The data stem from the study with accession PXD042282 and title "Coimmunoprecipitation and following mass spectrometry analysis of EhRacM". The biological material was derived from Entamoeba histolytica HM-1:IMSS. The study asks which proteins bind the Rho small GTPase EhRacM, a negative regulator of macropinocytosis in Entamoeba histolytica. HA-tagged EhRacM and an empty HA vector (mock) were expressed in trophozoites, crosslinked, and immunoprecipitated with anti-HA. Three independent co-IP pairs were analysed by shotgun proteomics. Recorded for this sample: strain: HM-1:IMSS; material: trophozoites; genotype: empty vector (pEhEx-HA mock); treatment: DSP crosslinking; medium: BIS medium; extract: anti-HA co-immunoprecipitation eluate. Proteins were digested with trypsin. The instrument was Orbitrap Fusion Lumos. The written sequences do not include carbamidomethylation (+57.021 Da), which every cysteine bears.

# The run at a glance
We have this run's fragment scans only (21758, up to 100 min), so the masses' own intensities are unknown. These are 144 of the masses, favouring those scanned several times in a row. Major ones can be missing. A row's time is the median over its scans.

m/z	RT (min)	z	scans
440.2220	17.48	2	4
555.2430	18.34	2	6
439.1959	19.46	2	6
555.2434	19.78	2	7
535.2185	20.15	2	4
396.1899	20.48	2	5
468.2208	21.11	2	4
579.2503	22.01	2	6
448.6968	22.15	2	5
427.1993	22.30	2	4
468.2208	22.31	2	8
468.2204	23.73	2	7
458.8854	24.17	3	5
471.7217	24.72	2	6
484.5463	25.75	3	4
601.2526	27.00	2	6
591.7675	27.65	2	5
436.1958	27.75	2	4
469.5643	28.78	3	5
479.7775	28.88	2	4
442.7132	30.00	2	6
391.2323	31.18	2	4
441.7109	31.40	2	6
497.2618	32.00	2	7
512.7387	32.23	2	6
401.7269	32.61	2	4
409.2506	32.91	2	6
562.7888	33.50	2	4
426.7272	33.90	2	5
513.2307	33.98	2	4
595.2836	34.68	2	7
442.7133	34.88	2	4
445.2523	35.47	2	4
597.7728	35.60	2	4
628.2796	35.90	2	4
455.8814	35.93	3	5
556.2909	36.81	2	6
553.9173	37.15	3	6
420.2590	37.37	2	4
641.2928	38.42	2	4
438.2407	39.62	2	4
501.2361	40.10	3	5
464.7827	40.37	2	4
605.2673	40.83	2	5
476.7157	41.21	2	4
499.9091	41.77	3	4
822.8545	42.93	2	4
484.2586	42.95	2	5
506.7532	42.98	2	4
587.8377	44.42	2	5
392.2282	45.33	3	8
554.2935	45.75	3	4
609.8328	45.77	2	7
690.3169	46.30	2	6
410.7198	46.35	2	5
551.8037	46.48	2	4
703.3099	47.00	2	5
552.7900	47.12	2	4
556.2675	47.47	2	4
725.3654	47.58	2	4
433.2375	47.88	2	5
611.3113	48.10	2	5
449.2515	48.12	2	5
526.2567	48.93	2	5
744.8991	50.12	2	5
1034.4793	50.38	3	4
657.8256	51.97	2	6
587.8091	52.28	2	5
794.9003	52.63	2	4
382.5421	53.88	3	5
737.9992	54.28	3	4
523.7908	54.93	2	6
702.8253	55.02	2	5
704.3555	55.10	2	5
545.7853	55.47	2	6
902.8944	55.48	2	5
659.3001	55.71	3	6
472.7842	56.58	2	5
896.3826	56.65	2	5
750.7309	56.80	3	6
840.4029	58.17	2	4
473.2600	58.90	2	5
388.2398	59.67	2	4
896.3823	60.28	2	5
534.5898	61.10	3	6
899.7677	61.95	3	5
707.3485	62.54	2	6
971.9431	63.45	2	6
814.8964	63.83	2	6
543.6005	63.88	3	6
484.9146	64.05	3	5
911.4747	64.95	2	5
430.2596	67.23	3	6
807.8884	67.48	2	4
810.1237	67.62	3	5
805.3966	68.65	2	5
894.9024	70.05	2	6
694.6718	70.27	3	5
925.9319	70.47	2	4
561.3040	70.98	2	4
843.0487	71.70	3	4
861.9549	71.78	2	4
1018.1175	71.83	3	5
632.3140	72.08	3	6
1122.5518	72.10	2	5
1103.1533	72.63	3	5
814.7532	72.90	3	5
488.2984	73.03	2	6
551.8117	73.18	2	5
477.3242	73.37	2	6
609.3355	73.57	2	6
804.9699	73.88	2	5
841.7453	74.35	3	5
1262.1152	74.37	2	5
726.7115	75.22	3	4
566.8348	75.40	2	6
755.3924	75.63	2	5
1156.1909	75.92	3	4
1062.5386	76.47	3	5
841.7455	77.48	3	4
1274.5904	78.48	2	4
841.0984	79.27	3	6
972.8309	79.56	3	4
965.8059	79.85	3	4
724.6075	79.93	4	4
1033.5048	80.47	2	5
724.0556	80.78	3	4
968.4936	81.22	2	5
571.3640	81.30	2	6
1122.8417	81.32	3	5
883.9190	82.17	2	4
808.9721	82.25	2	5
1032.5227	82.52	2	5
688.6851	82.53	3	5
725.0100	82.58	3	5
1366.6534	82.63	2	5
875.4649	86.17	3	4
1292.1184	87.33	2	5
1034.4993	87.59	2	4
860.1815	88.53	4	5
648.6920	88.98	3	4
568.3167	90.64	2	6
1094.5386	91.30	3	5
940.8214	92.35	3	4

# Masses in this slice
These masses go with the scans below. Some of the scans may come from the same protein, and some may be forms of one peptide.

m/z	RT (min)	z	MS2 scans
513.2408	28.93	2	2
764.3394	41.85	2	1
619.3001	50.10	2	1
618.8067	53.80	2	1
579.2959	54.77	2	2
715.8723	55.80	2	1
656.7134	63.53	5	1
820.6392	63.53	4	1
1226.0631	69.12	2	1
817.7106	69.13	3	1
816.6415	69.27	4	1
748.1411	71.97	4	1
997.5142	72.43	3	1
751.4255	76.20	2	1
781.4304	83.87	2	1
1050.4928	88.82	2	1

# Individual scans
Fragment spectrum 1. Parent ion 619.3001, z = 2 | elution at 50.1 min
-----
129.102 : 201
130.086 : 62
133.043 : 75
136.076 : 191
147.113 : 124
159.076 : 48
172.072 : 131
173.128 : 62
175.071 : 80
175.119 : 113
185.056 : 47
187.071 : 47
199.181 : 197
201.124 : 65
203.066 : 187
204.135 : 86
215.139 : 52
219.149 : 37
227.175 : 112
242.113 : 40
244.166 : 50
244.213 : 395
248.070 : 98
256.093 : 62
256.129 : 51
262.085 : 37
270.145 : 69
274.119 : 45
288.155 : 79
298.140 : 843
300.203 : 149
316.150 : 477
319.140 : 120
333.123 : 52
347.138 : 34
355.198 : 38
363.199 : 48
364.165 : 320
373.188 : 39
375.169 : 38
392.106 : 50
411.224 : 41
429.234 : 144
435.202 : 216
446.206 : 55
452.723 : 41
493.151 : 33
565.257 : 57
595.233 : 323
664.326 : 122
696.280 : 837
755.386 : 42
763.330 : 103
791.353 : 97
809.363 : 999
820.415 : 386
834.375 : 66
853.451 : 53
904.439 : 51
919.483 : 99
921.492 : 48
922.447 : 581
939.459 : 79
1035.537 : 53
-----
Matches: {"DSIILTCACGK": 0.99}
From: Hydroxylamine reductase, putative (EHI_004600, A0A8U0WP49)
Peak identities:
129.102: y1-H2O
130.086: y1-NH3
133.043: C(cam) immonium
147.113: y1
173.128: int SI-CO
175.071: a2
185.056: b2-H2O
199.181: int II-CO
201.124: int SI
203.066: b2
204.135: y2
215.139: int LT
227.175: int II
262.085: int TC
288.155: a3
298.140: b3-H2O
316.150: b3
333.123: int TCA
347.138: y3-NH3
364.165: y3
375.169: int LTC
392.106: int CAC
411.224: b4-H2O
429.234: b4
435.202: y4
446.206: int LTCA
452.723: y8-H2O++
493.151: int TCAC
595.233: y5
696.280: y6
791.353: y7-H2O
809.363: y7
904.439: y8-H2O
922.447: y8
1035.537: y9
Looks chimeric with: GNFVGVVSDSTR/2 at m/z 619.31, with b2 172.072, y1 175.119, b3 319.140, y3 363.199, y5 565.257, y6 664.326, y8 820.415, y9 919.483

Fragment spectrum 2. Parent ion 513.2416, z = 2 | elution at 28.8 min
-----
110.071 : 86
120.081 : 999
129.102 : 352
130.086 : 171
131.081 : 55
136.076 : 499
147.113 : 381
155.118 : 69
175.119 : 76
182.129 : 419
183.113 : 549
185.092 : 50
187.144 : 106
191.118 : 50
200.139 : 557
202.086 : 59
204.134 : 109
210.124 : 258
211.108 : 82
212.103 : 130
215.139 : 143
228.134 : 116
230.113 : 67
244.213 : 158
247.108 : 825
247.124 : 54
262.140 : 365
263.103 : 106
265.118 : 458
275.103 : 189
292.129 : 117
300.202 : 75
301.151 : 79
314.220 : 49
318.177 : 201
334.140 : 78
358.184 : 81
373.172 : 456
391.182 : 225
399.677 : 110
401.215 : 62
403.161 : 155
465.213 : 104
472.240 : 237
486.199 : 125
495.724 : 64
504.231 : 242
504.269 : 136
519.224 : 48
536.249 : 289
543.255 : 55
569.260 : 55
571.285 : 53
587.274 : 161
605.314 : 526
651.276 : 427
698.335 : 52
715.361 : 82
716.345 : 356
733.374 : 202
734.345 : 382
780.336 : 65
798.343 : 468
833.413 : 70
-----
Matches: {"QVFDAM(ox)NGK": 0.99}
From: 60S acidic ribosomal protein P2, putative (EHI_186830, C4LVQ0)
Peak identities:
120.081: F immonium
129.102: y1-H2O
130.086: y1-NH3
147.113: y1
200.139: a2
204.134: y2
210.124: b2-H2O
211.108: b2-NH3
228.134: b2
301.151: y3-NH3
318.177: y3
334.140: int FDA
399.677: y7++
401.215: y4-CH4SO
465.213: y4
504.231: precursor-H2O++
519.224: y5-NH3
536.249: y5
543.255: b5-H2O
587.274: y6-CH4SO
651.276: y6
734.345: y7-CH4SO
780.336: y7-H2O
798.343: y7
833.413: y8-CH4SO

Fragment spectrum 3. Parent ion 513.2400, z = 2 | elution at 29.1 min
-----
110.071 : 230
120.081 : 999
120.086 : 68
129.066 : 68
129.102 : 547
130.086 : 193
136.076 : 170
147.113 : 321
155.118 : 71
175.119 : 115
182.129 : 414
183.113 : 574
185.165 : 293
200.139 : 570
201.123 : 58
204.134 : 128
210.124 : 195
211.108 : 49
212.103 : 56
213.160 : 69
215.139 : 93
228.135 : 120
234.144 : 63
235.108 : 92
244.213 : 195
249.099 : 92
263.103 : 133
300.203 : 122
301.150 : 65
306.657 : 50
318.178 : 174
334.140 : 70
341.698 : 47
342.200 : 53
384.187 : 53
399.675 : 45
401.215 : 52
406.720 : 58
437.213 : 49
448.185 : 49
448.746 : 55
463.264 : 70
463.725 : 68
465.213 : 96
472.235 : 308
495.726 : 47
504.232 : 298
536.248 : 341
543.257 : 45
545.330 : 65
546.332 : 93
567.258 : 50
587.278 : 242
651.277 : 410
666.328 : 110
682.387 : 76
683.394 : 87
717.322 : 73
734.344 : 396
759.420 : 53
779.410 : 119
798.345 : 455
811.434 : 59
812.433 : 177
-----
The same precursor as scan 2 and at about the same time. Recurring here: that scan's y1, y2, y3, y4, y5, y6, y7 and y7++.
Matches: {"QVFDAM(ox)NGK": 0.99}
From: 60S acidic ribosomal protein P2, putative (EHI_186830, C4LVQ0)
Peak identities:
120.081: F immonium
129.102: y1-H2O
130.086: y1-NH3
147.113: y1
200.139: a2
204.134: y2
210.124: b2-H2O
211.108: b2-NH3
228.135: b2
235.108: int FD-CO
263.103: int FD
301.150: y3-NH3
318.178: y3
334.140: int FDA
399.675: y7++
401.215: y4-CH4SO
448.185: y4-NH3
465.213: y4
504.232: precursor-H2O++
536.248: y5
543.257: b5-H2O
587.278: y6-CH4SO
651.277: y6
734.344: y7-CH4SO
798.345: y7

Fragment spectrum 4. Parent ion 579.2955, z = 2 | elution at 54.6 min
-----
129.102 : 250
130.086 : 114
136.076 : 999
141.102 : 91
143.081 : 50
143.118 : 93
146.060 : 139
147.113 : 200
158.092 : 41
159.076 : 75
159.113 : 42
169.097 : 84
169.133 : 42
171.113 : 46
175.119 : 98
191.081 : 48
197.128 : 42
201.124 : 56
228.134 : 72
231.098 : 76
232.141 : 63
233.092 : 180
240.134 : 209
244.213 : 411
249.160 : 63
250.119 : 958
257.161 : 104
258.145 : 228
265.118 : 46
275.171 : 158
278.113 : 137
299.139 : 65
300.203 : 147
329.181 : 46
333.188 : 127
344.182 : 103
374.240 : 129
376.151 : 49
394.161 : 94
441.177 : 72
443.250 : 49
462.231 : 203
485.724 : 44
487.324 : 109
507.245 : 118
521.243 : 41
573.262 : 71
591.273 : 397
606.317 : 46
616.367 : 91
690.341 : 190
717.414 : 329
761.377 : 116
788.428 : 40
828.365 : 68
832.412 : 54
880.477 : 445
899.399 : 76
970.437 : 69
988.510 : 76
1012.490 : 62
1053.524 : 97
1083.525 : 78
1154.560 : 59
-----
Matches: {"NYYTELVQK": 0.99}
From: Hydroxylamine reductase, putative (EHI_004600, A0A8U0WP49)
Peak identities:
129.102: y1-H2O
130.086: y1-NH3
136.076: Y immonium
147.113: y1
228.134: int VQ
231.098: int TE
250.119: a2
257.161: y2-H2O
258.145: y2-NH3
265.118: int YT
275.171: y2
278.113: b2
344.182: int TEL
374.240: y3
376.151: int YTE-H2O
394.161: int YTE
441.177: b3
443.250: int TELV
487.324: y4
507.245: int YTEL
616.367: y5
717.414: y6
880.477: y7

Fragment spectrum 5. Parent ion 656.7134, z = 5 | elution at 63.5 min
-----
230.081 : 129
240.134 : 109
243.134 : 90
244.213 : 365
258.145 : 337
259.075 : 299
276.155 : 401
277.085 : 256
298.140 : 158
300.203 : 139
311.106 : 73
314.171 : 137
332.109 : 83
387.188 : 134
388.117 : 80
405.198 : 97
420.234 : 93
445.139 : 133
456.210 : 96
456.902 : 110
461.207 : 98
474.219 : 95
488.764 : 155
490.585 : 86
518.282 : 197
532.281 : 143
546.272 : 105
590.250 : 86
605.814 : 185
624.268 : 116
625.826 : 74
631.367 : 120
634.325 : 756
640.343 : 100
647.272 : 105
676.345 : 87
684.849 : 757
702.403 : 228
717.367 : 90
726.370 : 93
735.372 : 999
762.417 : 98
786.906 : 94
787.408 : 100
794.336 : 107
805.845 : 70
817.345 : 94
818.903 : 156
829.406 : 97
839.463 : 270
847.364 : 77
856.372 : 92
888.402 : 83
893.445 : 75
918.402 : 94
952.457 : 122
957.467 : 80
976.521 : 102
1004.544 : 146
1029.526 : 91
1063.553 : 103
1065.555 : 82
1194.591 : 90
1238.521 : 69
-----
Matches: {"ALEM(ox)EGFTDDLKEDTVTTGFSHHAILEEK": 0.99}
From: Hydroxylamine reductase, putative (EHI_004600, A0A8U0WP49)
Peak identities:
243.134: int LE
258.145: y2-H2O
259.075: int EM(ox)-H2O
276.155: y2
277.085: int EM(ox)
314.171: b3
332.109: int TDD
387.188: y3-H2O
405.198: y3
420.234: y7++
456.902: y12+++
461.207: b4
474.219: int KEDT
488.764: y8++
490.585: y13+++
518.282: y4
532.281: y9++
590.250: b5
605.814: y10++
631.367: y5
634.325: y11++
647.272: b6
684.849: y12++
702.403: y6
726.370: y13-H2O++
735.372: y13++
794.336: b7
805.845: b14++
829.406: y22+++
839.463: y7
847.364: b15-H2O++
856.372: b15++
957.467: y17++
976.521: y8
1063.553: y9
1238.521: b11

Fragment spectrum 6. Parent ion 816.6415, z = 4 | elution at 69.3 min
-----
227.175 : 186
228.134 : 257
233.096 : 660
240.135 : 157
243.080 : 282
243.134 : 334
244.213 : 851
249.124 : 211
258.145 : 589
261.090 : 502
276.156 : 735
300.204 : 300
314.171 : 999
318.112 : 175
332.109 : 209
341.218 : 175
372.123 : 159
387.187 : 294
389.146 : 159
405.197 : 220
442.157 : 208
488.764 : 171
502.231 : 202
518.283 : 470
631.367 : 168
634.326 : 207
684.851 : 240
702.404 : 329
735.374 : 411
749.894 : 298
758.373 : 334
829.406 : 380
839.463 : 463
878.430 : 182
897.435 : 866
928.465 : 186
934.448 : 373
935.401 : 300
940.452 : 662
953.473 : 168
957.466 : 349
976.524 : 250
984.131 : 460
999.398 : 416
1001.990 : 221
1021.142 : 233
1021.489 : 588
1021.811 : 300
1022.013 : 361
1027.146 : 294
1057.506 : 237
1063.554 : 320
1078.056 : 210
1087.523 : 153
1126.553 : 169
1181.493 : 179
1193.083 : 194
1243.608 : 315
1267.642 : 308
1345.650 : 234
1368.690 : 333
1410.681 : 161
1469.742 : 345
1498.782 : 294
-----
Compared with scan 5, the neutral mass is about 15.99 Da lighter. Recurring here: that scan's y8, y8++, y9, y11++, y12++, y13++, y17++ and y22+++.
Matches: {"ALEMEGFTDDLKEDTVTTGFSHHAILEEK": 0.99}
From: Hydroxylamine reductase, putative (EHI_004600, A0A8U0WP49)
Peak identities:
227.175: int IL
233.096: int EM-CO
243.080: int EM-H2O
243.134: int LE
249.124: int FT
258.145: y2-H2O
261.090: int EM
276.156: y2
314.171: b3
318.112: int MEG
332.109: int TDD
387.187: y3-H2O
405.197: y3
488.764: y8++
518.283: y4
631.367: y5
634.326: y11++
684.851: y12++
702.404: y6
735.374: y13++
829.406: y22+++
839.463: y7
878.430: y23+++
897.435: y24+++
940.452: y25+++
957.466: y17++
976.524: y8
984.131: y26+++
1027.146: y27+++
1063.554: y9
1078.056: y19++
1193.083: y21++
1243.608: y22++
1267.642: y11
1345.650: y24++
1368.690: y12
1469.742: y13

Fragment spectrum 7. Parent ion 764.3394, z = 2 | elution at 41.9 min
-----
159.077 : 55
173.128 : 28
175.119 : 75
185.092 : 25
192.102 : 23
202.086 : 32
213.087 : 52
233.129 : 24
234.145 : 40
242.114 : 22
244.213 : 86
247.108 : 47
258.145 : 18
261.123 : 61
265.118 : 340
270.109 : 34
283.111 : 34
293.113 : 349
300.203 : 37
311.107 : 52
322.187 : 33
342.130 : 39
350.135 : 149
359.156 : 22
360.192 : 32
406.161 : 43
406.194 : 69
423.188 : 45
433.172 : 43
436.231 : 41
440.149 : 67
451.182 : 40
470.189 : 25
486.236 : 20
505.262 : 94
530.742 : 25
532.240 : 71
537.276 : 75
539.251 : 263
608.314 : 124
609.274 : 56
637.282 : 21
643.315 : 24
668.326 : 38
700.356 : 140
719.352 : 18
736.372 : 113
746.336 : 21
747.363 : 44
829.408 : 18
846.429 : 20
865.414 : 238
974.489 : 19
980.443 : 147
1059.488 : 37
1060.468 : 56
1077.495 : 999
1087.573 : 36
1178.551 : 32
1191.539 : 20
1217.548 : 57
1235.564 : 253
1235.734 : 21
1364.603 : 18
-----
Matches: {"YEGTPDEQATNFR": 0.99}
From: Co-chaperone protein, putative (EHI_189950, C4M713)
Peak identities:
159.077: int GT
175.119: y1
185.092: int PD-CO
213.087: int PD
265.118: a2
293.113: b2
322.187: y2
342.130: int PDE
350.135: b3
423.188: a4
433.172: b4-H2O
436.231: y3
451.182: b4
470.189: int PDEQ
530.742: y9-NH3++
537.276: y4
539.251: y9++
608.314: y5
609.274: y11-H2O++
719.352: y6-NH3
736.372: y6
865.414: y7
980.443: y8
1059.488: y9-H2O
1060.468: y9-NH3
1077.495: y9
1178.551: y10
1217.548: y11-H2O
1235.564: y11
1364.603: y12

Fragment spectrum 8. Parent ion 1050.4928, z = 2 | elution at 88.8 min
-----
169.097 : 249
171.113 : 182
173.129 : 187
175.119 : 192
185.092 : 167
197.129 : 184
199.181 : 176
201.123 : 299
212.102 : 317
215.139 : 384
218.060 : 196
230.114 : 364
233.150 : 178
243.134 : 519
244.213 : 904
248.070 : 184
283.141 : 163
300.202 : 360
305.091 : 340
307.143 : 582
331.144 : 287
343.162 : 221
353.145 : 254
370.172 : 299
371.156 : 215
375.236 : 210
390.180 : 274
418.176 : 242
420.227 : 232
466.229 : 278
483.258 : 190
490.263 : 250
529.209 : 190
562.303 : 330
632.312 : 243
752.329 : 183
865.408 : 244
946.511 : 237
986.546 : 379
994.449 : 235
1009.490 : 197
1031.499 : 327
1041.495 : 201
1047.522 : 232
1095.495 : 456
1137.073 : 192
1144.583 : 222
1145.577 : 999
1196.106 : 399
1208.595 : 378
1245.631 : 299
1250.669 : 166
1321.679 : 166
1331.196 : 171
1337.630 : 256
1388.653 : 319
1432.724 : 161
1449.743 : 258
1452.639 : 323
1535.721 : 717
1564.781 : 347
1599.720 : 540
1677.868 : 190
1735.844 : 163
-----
Matches: {"QTASIFDELTELM(ox)DDVTR": 0.99}
From: RNA helicase (EHI_082600, C4M6A9)
Peak identities:
175.119: y1
212.102: b2-H2O
230.114: b2
283.141: b3-H2O
370.172: b4-H2O
371.156: b4-NH3
375.236: y3
483.258: b5-H2O
490.263: y4
752.329: y6
865.408: y7
994.449: y8
1031.499: y9-CH4SO
1041.495: precursor-H2O++
1095.495: y9
1144.583: y10-CH4SO
1208.595: y10
1337.630: y11
1388.653: y12-CH4SO
1452.639: y12
1535.721: y13-CH4SO
1599.720: y13
1735.844: y15-CH4SO

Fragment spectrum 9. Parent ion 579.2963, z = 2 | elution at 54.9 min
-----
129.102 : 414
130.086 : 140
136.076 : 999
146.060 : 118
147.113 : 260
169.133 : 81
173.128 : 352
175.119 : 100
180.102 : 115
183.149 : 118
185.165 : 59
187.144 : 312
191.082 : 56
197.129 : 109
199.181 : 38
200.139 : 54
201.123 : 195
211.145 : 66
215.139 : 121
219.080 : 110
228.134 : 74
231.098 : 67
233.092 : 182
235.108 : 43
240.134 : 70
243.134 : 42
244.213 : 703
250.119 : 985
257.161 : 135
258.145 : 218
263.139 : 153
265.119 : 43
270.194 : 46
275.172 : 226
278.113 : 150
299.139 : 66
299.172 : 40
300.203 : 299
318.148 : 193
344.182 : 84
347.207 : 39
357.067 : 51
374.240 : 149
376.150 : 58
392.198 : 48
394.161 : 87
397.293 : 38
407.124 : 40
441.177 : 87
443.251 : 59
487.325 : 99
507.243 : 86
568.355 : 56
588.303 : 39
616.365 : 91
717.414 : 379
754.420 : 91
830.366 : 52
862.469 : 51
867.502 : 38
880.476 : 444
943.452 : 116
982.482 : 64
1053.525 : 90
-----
The same precursor as scan 4 and at about the same time. Recurring here: that scan's b3, y1, y2, y3, y4, y5, y6 and y7.
Matches: {"NYYTELVQK": 0.99}
From: Hydroxylamine reductase, putative (EHI_004600, A0A8U0WP49)
Peak identities:
129.102: y1-H2O
130.086: y1-NH3
136.076: Y immonium
147.113: y1
200.139: int VQ-CO
215.139: int EL-CO
228.134: int VQ
231.098: int TE
243.134: int EL
250.119: a2
257.161: y2-H2O
258.145: y2-NH3
265.119: int YT
275.172: y2
278.113: b2
344.182: int TEL
374.240: y3
376.150: int YTE-H2O
394.161: int YTE
441.177: b3
443.251: int TELV
487.325: y4
507.243: int YTEL
616.365: y5
717.414: y6
862.469: y7-H2O
880.476: y7

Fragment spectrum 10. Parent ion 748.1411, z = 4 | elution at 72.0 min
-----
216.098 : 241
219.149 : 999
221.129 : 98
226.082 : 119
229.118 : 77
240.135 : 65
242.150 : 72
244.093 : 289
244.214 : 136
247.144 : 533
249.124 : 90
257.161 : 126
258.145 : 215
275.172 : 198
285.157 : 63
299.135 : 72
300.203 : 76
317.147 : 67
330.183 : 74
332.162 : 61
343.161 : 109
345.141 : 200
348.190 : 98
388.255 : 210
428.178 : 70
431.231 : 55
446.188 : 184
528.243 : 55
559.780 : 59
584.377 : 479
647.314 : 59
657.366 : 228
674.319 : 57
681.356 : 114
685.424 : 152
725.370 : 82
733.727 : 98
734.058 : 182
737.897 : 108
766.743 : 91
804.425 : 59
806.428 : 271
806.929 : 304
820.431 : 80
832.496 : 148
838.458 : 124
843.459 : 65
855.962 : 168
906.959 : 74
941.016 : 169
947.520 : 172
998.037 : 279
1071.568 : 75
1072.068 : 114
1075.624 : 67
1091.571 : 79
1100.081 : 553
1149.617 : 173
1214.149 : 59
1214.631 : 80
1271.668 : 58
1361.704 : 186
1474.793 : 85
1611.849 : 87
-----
Matches: {"VFTTNEVGFNGLVHIGNDKDFTPVIQK": 0.99}
From: Hydroxylamine reductase, putative (EHI_004600, A0A8U0WP49)
Peak identities:
216.098: int TN
219.149: a2
221.129: int FT-CO
226.082: int NE-H2O
229.118: int EV
242.150: int IQ
244.093: int NE
247.144: b2
249.124: int FT
257.161: y2-H2O
258.145: y2-NH3
275.172: y2
285.157: int NGL
299.135: int TTN-H2O
317.147: int TTN
330.183: b3-H2O
343.161: int NEV
345.141: int TNE
348.190: b3
388.255: y3
431.231: b4-H2O
446.188: int TTNE
584.377: y5
674.319: b6-H2O
681.356: y12++
685.424: y6
733.727: y20+++
734.058: y20+++ isotope
737.897: y13++
766.743: y21+++
806.428: y14++
806.929: y14++ isotope
832.496: y7
855.962: y15++
941.016: y17++
947.520: y8
998.037: y18++
1071.568: y19++
1072.068: y19++ isotope
1075.624: y9
1091.571: y20-NH3++
1100.081: y20++
1149.617: y21++
1361.704: y12
1474.793: y13
1611.849: y14

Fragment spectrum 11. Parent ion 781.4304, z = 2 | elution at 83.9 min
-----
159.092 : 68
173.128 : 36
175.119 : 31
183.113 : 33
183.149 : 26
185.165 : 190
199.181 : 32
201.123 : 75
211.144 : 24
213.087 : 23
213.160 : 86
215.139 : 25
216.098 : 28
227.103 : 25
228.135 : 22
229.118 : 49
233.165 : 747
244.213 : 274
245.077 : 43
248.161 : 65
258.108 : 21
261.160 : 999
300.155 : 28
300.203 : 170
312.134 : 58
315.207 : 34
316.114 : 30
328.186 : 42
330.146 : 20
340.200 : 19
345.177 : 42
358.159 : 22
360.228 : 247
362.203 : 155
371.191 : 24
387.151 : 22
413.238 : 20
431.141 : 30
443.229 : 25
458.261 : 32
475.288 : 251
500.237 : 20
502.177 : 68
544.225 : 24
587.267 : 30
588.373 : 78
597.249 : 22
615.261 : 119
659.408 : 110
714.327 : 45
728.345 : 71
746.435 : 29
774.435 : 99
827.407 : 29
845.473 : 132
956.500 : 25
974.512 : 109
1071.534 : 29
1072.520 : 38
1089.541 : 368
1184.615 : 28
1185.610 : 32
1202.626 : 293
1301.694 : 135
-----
Matches: {"FLVIDEADAILNTK": 0.99}
From: RNA helicase (EHI_082600, C4M6A9)
Peak identities:
185.165: int LV-CO
201.123: int ID-CO
213.160: int LV
216.098: int NT
228.135: int LN
229.118: int ID
233.165: a2
245.077: int DE
248.161: y2
258.108: int ADA
261.160: b2
300.155: int DAI
316.114: int DEA
328.186: int VID
345.177: y3-NH3
358.159: int IDE
360.228: b3
362.203: y3
371.191: int ADAI
387.151: int EADA
413.238: int DAIL
431.141: int DEAD
458.261: y4-NH3
475.288: y4
588.373: y5
659.408: y6
774.435: y7
845.473: y8
956.500: y9-H2O
974.512: y9
1071.534: y10-H2O
1072.520: y10-NH3
1089.541: y10
1184.615: y11-H2O
1185.610: y11-NH3
1202.626: y11
1301.694: y12

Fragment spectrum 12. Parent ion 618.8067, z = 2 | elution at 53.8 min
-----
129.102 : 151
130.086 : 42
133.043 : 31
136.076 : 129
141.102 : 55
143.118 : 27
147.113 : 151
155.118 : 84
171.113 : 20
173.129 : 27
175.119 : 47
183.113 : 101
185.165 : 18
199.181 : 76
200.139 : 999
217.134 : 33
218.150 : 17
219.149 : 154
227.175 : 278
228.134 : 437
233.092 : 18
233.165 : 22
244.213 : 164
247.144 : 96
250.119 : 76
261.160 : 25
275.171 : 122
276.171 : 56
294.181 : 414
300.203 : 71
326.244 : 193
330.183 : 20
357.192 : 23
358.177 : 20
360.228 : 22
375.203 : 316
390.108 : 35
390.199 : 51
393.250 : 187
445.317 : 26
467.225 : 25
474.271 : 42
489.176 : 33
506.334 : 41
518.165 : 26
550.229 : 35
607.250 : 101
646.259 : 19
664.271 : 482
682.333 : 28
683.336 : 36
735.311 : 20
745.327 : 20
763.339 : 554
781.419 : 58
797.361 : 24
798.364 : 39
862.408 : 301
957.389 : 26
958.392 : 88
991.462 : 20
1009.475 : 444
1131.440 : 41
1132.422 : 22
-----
Matches: {"NIFVVGGCDGAK": 0.99}
From: Hydroxylamine reductase, putative (EHI_004600, A0A8U0WP49)
Peak identities:
129.102: y1-H2O
130.086: y1-NH3
133.043: C(cam) immonium
147.113: y1
200.139: a2
218.150: y2
219.149: int FV-CO
228.134: b2
233.165: int IF-CO
247.144: int FV
261.160: int IF
275.171: y3
357.192: b3-H2O
358.177: b3-NH3
360.228: int IFV
375.203: b3
390.108: int GGCD
390.199: y4
474.271: b4
550.229: y5
607.250: y6
646.259: y7-H2O
664.271: y7
745.327: y8-H2O
763.339: y8
862.408: y9
991.462: y10-H2O
1009.475: y10

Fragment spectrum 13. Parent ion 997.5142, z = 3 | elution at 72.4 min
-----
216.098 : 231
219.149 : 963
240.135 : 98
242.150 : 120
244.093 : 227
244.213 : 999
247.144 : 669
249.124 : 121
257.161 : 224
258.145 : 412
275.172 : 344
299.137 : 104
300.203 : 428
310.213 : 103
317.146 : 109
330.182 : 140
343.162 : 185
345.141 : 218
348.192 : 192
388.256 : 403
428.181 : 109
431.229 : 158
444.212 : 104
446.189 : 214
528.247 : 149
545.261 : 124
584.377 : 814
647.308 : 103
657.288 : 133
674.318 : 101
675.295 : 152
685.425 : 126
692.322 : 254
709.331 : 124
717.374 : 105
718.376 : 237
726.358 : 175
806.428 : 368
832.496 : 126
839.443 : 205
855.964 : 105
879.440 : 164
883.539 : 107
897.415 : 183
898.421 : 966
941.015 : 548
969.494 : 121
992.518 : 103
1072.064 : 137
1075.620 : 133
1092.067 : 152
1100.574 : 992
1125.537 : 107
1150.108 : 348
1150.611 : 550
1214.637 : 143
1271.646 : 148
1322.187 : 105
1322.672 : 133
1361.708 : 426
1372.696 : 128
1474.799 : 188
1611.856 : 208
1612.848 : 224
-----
Relative to scan 10, this peptide measures about 0.99 Da heavier. Recurring here: that scan's y7, y9, y12, y13, y14, y14++, y15++ and y17++. Shifted by that mass, divided by the ion's charge: that scan's y19++ to 1072.064, y20++ to 1100.574, y21++ to 1150.108.
Matches: {"VFTTNEVGFN(deam)GLVHIGNDKDFTPVIQK": 0.98}
From: Hydroxylamine reductase, putative (EHI_004600, A0A8U0WP49)
Peak identities:
216.098: int TN
219.149: a2
242.150: int IQ
244.093: int NE
247.144: b2
249.124: int FT
257.161: y2-H2O
258.145: y2-NH3
275.172: y2
299.137: int TTN-H2O
310.213: int PVI
317.146: int TTN
330.182: b3-H2O
343.162: int NEV
345.141: int TNE
348.192: b3
388.256: y3
431.229: b4-H2O
444.212: int TNEV
446.189: int TTNE
584.377: y5
674.318: b6-H2O
675.295: b6-NH3
685.425: y6
692.322: b6
806.428: y14++
832.496: y7
855.964: y15++
941.015: y17++
1072.064: y19++
1075.620: y9
1092.067: y20-NH3++
1100.574: y20++
1150.108: y21++
1150.611: y21++ isotope
1214.637: y22++
1271.646: y23++
1322.187: y24++
1361.708: y12
1372.696: y25++
1474.799: y13
1611.856: y14
1612.848: y14 isotope

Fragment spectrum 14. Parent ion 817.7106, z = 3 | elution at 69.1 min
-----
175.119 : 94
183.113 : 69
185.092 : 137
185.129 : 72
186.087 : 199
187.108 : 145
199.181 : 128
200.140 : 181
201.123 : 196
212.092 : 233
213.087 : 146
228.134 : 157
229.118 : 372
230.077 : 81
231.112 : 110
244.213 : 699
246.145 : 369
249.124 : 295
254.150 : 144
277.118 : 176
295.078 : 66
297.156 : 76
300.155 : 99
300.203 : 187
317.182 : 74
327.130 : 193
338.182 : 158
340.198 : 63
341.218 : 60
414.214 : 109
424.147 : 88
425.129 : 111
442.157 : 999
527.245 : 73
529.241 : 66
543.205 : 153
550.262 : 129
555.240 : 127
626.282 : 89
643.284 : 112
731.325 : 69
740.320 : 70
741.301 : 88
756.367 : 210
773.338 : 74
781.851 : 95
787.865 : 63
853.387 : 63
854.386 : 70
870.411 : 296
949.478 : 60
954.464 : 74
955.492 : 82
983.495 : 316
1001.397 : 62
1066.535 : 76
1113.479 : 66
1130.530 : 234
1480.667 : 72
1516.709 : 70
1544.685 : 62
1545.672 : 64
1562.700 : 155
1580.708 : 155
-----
Matches: {"YLHDNLNLM(ox)M(ox)TTTPDNDLANL": 0.99}
From: Hydroxylamine reductase, putative (EHI_004600, A0A8U0WP49)
Peak identities:
228.134: y2-H2O
229.118: y2-NH3
246.145: y2
300.155: y3-NH3
317.182: y3
327.130: int PDN
341.218: int LNL
414.214: b3
442.157: int PDND
529.241: b4
555.240: int PDNDL
626.282: int PDNDLA
643.284: b5
731.325: b12-H2O++
756.367: b6
781.851: b13-H2O++
853.387: b7-NH3
854.386: y8-NH3
870.411: b7
983.495: b8
1066.535: b9-CH4SO
1130.530: b9
1516.709: b13-CH4SO
1562.700: b13-H2O
1580.708: b13

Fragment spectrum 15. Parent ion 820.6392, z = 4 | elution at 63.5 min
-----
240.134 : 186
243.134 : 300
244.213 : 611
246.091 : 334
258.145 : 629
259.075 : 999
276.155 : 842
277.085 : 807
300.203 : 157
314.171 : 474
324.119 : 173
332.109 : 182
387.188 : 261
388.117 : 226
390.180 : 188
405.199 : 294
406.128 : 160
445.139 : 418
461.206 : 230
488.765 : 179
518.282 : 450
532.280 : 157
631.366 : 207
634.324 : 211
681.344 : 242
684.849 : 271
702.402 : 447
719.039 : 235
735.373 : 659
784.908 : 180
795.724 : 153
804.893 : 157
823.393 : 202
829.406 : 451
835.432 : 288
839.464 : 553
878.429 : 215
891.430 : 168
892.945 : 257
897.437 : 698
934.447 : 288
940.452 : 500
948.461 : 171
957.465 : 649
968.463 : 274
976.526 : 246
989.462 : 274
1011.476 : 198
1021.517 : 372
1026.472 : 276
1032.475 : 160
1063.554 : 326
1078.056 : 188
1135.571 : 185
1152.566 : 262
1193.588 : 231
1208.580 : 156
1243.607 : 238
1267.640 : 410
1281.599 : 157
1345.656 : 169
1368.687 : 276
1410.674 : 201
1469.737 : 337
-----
Same neutral mass as scan 5, in a different charge state and at about the same time. Shared peaks include that scan's y8++, y9, y9++, y11++, y12++, y13++, y17++ and y22+++.
Matches: {"ALEM(ox)EGFTDDLKEDTVTTGFSHHAILEEK": 0.99}
From: Hydroxylamine reductase, putative (EHI_004600, A0A8U0WP49)
Peak identities:
243.134: int LE
258.145: y2-H2O
259.075: int EM(ox)-H2O
276.155: y2
277.085: int EM(ox)
314.171: b3
332.109: int TDD
387.188: y3-H2O
388.117: int EM(ox)E-H2O
405.199: y3
406.128: int EM(ox)E
461.206: b4
488.765: y8++
518.282: y4
532.280: y9++
631.366: y5
634.324: y11++
681.344: y18+++
684.849: y12++
702.402: y6
719.039: y19+++
735.373: y13++
784.908: y14++
795.724: y21+++
829.406: y22+++
835.432: y15++
839.464: y7
878.429: y23+++
892.945: y16++
897.437: y24+++
940.452: y25+++
948.461: y17-H2O++
957.465: y17++
976.526: y8
989.462: y26+++
1021.517: y18++
1032.475: y27+++
1063.554: y9
1078.056: y19++
1135.571: y20++
1193.588: y10-NH3
1243.607: y22++
1267.640: y11
1345.656: y24++
1368.687: y12
1469.737: y13

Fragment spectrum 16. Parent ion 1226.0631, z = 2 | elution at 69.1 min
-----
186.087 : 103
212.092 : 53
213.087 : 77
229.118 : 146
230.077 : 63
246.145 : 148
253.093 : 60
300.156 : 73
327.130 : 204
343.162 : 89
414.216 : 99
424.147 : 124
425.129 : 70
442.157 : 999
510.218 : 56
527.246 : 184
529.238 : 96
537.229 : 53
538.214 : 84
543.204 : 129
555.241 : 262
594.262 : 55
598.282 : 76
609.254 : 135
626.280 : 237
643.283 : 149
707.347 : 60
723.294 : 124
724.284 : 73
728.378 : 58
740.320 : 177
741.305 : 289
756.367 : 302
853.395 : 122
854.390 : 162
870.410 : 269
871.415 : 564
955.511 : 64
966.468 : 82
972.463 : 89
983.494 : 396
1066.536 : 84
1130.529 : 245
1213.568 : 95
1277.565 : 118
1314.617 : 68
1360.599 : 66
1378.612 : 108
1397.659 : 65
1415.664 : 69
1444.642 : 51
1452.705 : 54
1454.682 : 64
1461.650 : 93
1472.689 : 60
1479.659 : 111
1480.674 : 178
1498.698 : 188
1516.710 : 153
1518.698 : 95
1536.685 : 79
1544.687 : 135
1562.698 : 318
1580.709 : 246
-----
Same neutral mass as scan 14, in a different charge state and at about the same time. Shared peaks include scan 14's b4, b5, b6, b7, b8, b9, b13 and y2.
Matches: {"YLHDNLNLM(ox)M(ox)TTTPDNDLANL": 0.99}
From: Hydroxylamine reductase, putative (EHI_004600, A0A8U0WP49)
Peak identities:
186.087: int AN
213.087: int PD
229.118: y2-NH3
230.077: int DN
246.145: y2
253.093: int HD
300.156: y3-NH3
327.130: int PDN
343.162: int DNL
414.216: b3
442.157: int PDND
529.238: b4
555.241: int PDNDL
626.280: int PDNDLA
643.283: b5
756.367: b6
854.390: y8-NH3
870.410: b7
871.415: y8
966.468: b8-NH3
972.463: y9
983.494: b8
1066.536: b9-CH4SO
1130.529: b9
1213.568: b10-CH4SO
1277.565: b10
1314.617: b11-CH4SO
1360.599: b11-H2O
1378.612: b11
1415.664: b12-CH4SO
1461.650: b12-H2O
1479.659: b12
1480.674: b12 isotope
1516.710: b13-CH4SO
1562.698: b13-H2O
1580.709: b13

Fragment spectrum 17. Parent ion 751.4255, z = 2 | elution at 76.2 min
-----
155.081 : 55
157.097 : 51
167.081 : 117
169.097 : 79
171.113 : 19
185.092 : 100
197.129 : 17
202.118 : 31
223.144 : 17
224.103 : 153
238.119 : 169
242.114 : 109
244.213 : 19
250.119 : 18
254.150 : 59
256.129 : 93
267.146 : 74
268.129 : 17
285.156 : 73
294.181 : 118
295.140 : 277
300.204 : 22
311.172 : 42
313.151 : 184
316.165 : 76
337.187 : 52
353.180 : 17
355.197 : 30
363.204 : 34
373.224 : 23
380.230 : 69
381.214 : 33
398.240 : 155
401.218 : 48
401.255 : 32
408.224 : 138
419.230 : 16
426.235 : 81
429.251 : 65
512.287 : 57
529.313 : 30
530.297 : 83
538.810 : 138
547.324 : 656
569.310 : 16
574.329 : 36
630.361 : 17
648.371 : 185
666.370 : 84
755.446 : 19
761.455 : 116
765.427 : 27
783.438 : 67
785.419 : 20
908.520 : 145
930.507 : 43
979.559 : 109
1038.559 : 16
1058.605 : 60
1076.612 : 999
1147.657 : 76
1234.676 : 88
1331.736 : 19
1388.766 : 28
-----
Matches: {"IGPSAPAFLTPGVFK": 0.99}
From: Hydroxylamine reductase, putative (EHI_004600, A0A8U0WP49)
Peak identities:
155.081: int GP
157.097: int GV
167.081: int PS-H2O
169.097: int AP
171.113: b2
185.092: int PS
224.103: int GPS-H2O
238.119: int PSA-H2O
242.114: int GPS
254.150: int PGV
256.129: int PSA
294.181: y2
313.151: int GPSA
316.165: int PAF
337.187: b4-H2O
353.180: int PSAP
355.197: b4
398.240: a5
401.218: int PGVF
408.224: b5-H2O
426.235: b5
429.251: int PAFL
530.297: y5-NH3
538.810: y10++
547.324: y5
574.329: y11++
630.361: y6-H2O
648.371: y6
666.370: y13++
761.455: y7
908.520: y8
979.559: y9
1058.605: y10-H2O
1076.612: y10
1147.657: y11
1234.676: y12
1331.736: y13
1388.766: y14

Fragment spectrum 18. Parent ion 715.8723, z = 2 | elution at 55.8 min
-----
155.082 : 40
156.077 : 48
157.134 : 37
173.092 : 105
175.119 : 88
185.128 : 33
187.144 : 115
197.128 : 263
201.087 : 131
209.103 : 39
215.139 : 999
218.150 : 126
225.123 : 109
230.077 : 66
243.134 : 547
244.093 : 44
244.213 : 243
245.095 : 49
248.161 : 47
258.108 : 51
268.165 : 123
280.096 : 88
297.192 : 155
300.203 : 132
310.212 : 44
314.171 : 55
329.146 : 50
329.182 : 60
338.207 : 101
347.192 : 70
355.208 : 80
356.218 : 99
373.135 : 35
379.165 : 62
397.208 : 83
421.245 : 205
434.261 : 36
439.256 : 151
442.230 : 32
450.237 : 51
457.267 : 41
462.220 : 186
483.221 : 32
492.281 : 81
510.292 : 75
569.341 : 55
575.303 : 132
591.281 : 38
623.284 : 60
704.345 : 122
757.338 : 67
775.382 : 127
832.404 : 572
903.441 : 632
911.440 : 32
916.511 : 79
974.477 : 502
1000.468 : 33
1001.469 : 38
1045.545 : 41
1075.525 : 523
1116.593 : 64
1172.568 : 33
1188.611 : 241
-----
Matches: {"EILTAAGAEIDEAK": 0.99}
From: 60S acidic ribosomal protein P2, putative (EHI_186830, C4LVQ0)
Peak identities:
155.082: int TA-H2O
173.092: int TA
201.087: int AE
215.139: a2
218.150: y2
225.123: b2-H2O
243.134: b2
258.108: int GAE
314.171: int AEI
329.146: int AGAE
329.182: y3-H2O
338.207: b3-H2O
347.192: y3
356.218: b3
439.256: b4-H2O
457.267: b4
462.220: y4
510.292: b5-H2O
575.303: y5
704.345: y6
775.382: y7
832.404: y8
903.441: y9
974.477: y10
1075.525: y11
1188.611: y12

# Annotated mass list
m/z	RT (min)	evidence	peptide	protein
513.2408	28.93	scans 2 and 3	QVFDAM(ox)NGK	60S acidic ribosomal protein P2, putative (C4LVQ0)
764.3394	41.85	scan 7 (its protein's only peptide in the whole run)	YEGTPDEQATNFR	Co-chaperone protein, putative (C4M713) (rests on one peptide)
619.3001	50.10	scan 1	DSIILTCACGK	Hydroxylamine reductase, putative (A0A8U0WP49)
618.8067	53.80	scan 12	NIFVVGGCDGAK	Hydroxylamine reductase, putative (A0A8U0WP49)
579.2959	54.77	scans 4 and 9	NYYTELVQK	Hydroxylamine reductase, putative (A0A8U0WP49)
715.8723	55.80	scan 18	EILTAAGAEIDEAK	60S acidic ribosomal protein P2, putative (C4LVQ0)
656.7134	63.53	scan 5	ALEM(ox)EGFTDDLKEDTVTTGFSHHAILEEK	Hydroxylamine reductase, putative (A0A8U0WP49)
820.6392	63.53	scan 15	ALEM(ox)EGFTDDLKEDTVTTGFSHHAILEEK	Hydroxylamine reductase, putative (A0A8U0WP49)
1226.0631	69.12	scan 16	YLHDNLNLM(ox)M(ox)TTTPDNDLANL	Hydroxylamine reductase, putative (A0A8U0WP49)
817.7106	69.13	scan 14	YLHDNLNLM(ox)M(ox)TTTPDNDLANL	Hydroxylamine reductase, putative (A0A8U0WP49)
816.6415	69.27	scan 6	ALEMEGFTDDLKEDTVTTGFSHHAILEEK	Hydroxylamine reductase, putative (A0A8U0WP49)
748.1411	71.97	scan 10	VFTTNEVGFNGLVHIGNDKDFTPVIQK	Hydroxylamine reductase, putative (A0A8U0WP49)
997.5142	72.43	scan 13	VFTTNEVGFN(deam)GLVHIGNDKDFTPVIQK	Hydroxylamine reductase, putative (A0A8U0WP49)
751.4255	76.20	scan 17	IGPSAPAFLTPGVFK	Hydroxylamine reductase, putative (A0A8U0WP49)
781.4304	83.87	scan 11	FLVIDEADAILNTK	RNA helicase (C4M6A9)
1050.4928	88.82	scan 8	QTASIFDELTELM(ox)DDVTR	RNA helicase (C4M6A9)

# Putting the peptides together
- Scans 1, 4, 5, 6, 9, 10, 12, 13, 14, 15, 16 and 17: 7 peptides of Hydroxylamine reductase, putative (EHI_004600, A0A8U0WP49). These scans cover residues 319-374, 390-401, 405-413, 417-427 and 504-539 of its 539 residues.
- Scans 2, 3 and 18: 2 peptides of 60S acidic ribosomal protein P2, putative (EHI_186830, C4LVQ0). These scans cover residues 24-37 and 40-48 of its 106 residues.
- Scans 8 and 11: 2 peptides of RNA helicase (EHI_082600, C4M6A9). These scans cover residues 108-125 and 168-181 of its 440 residues.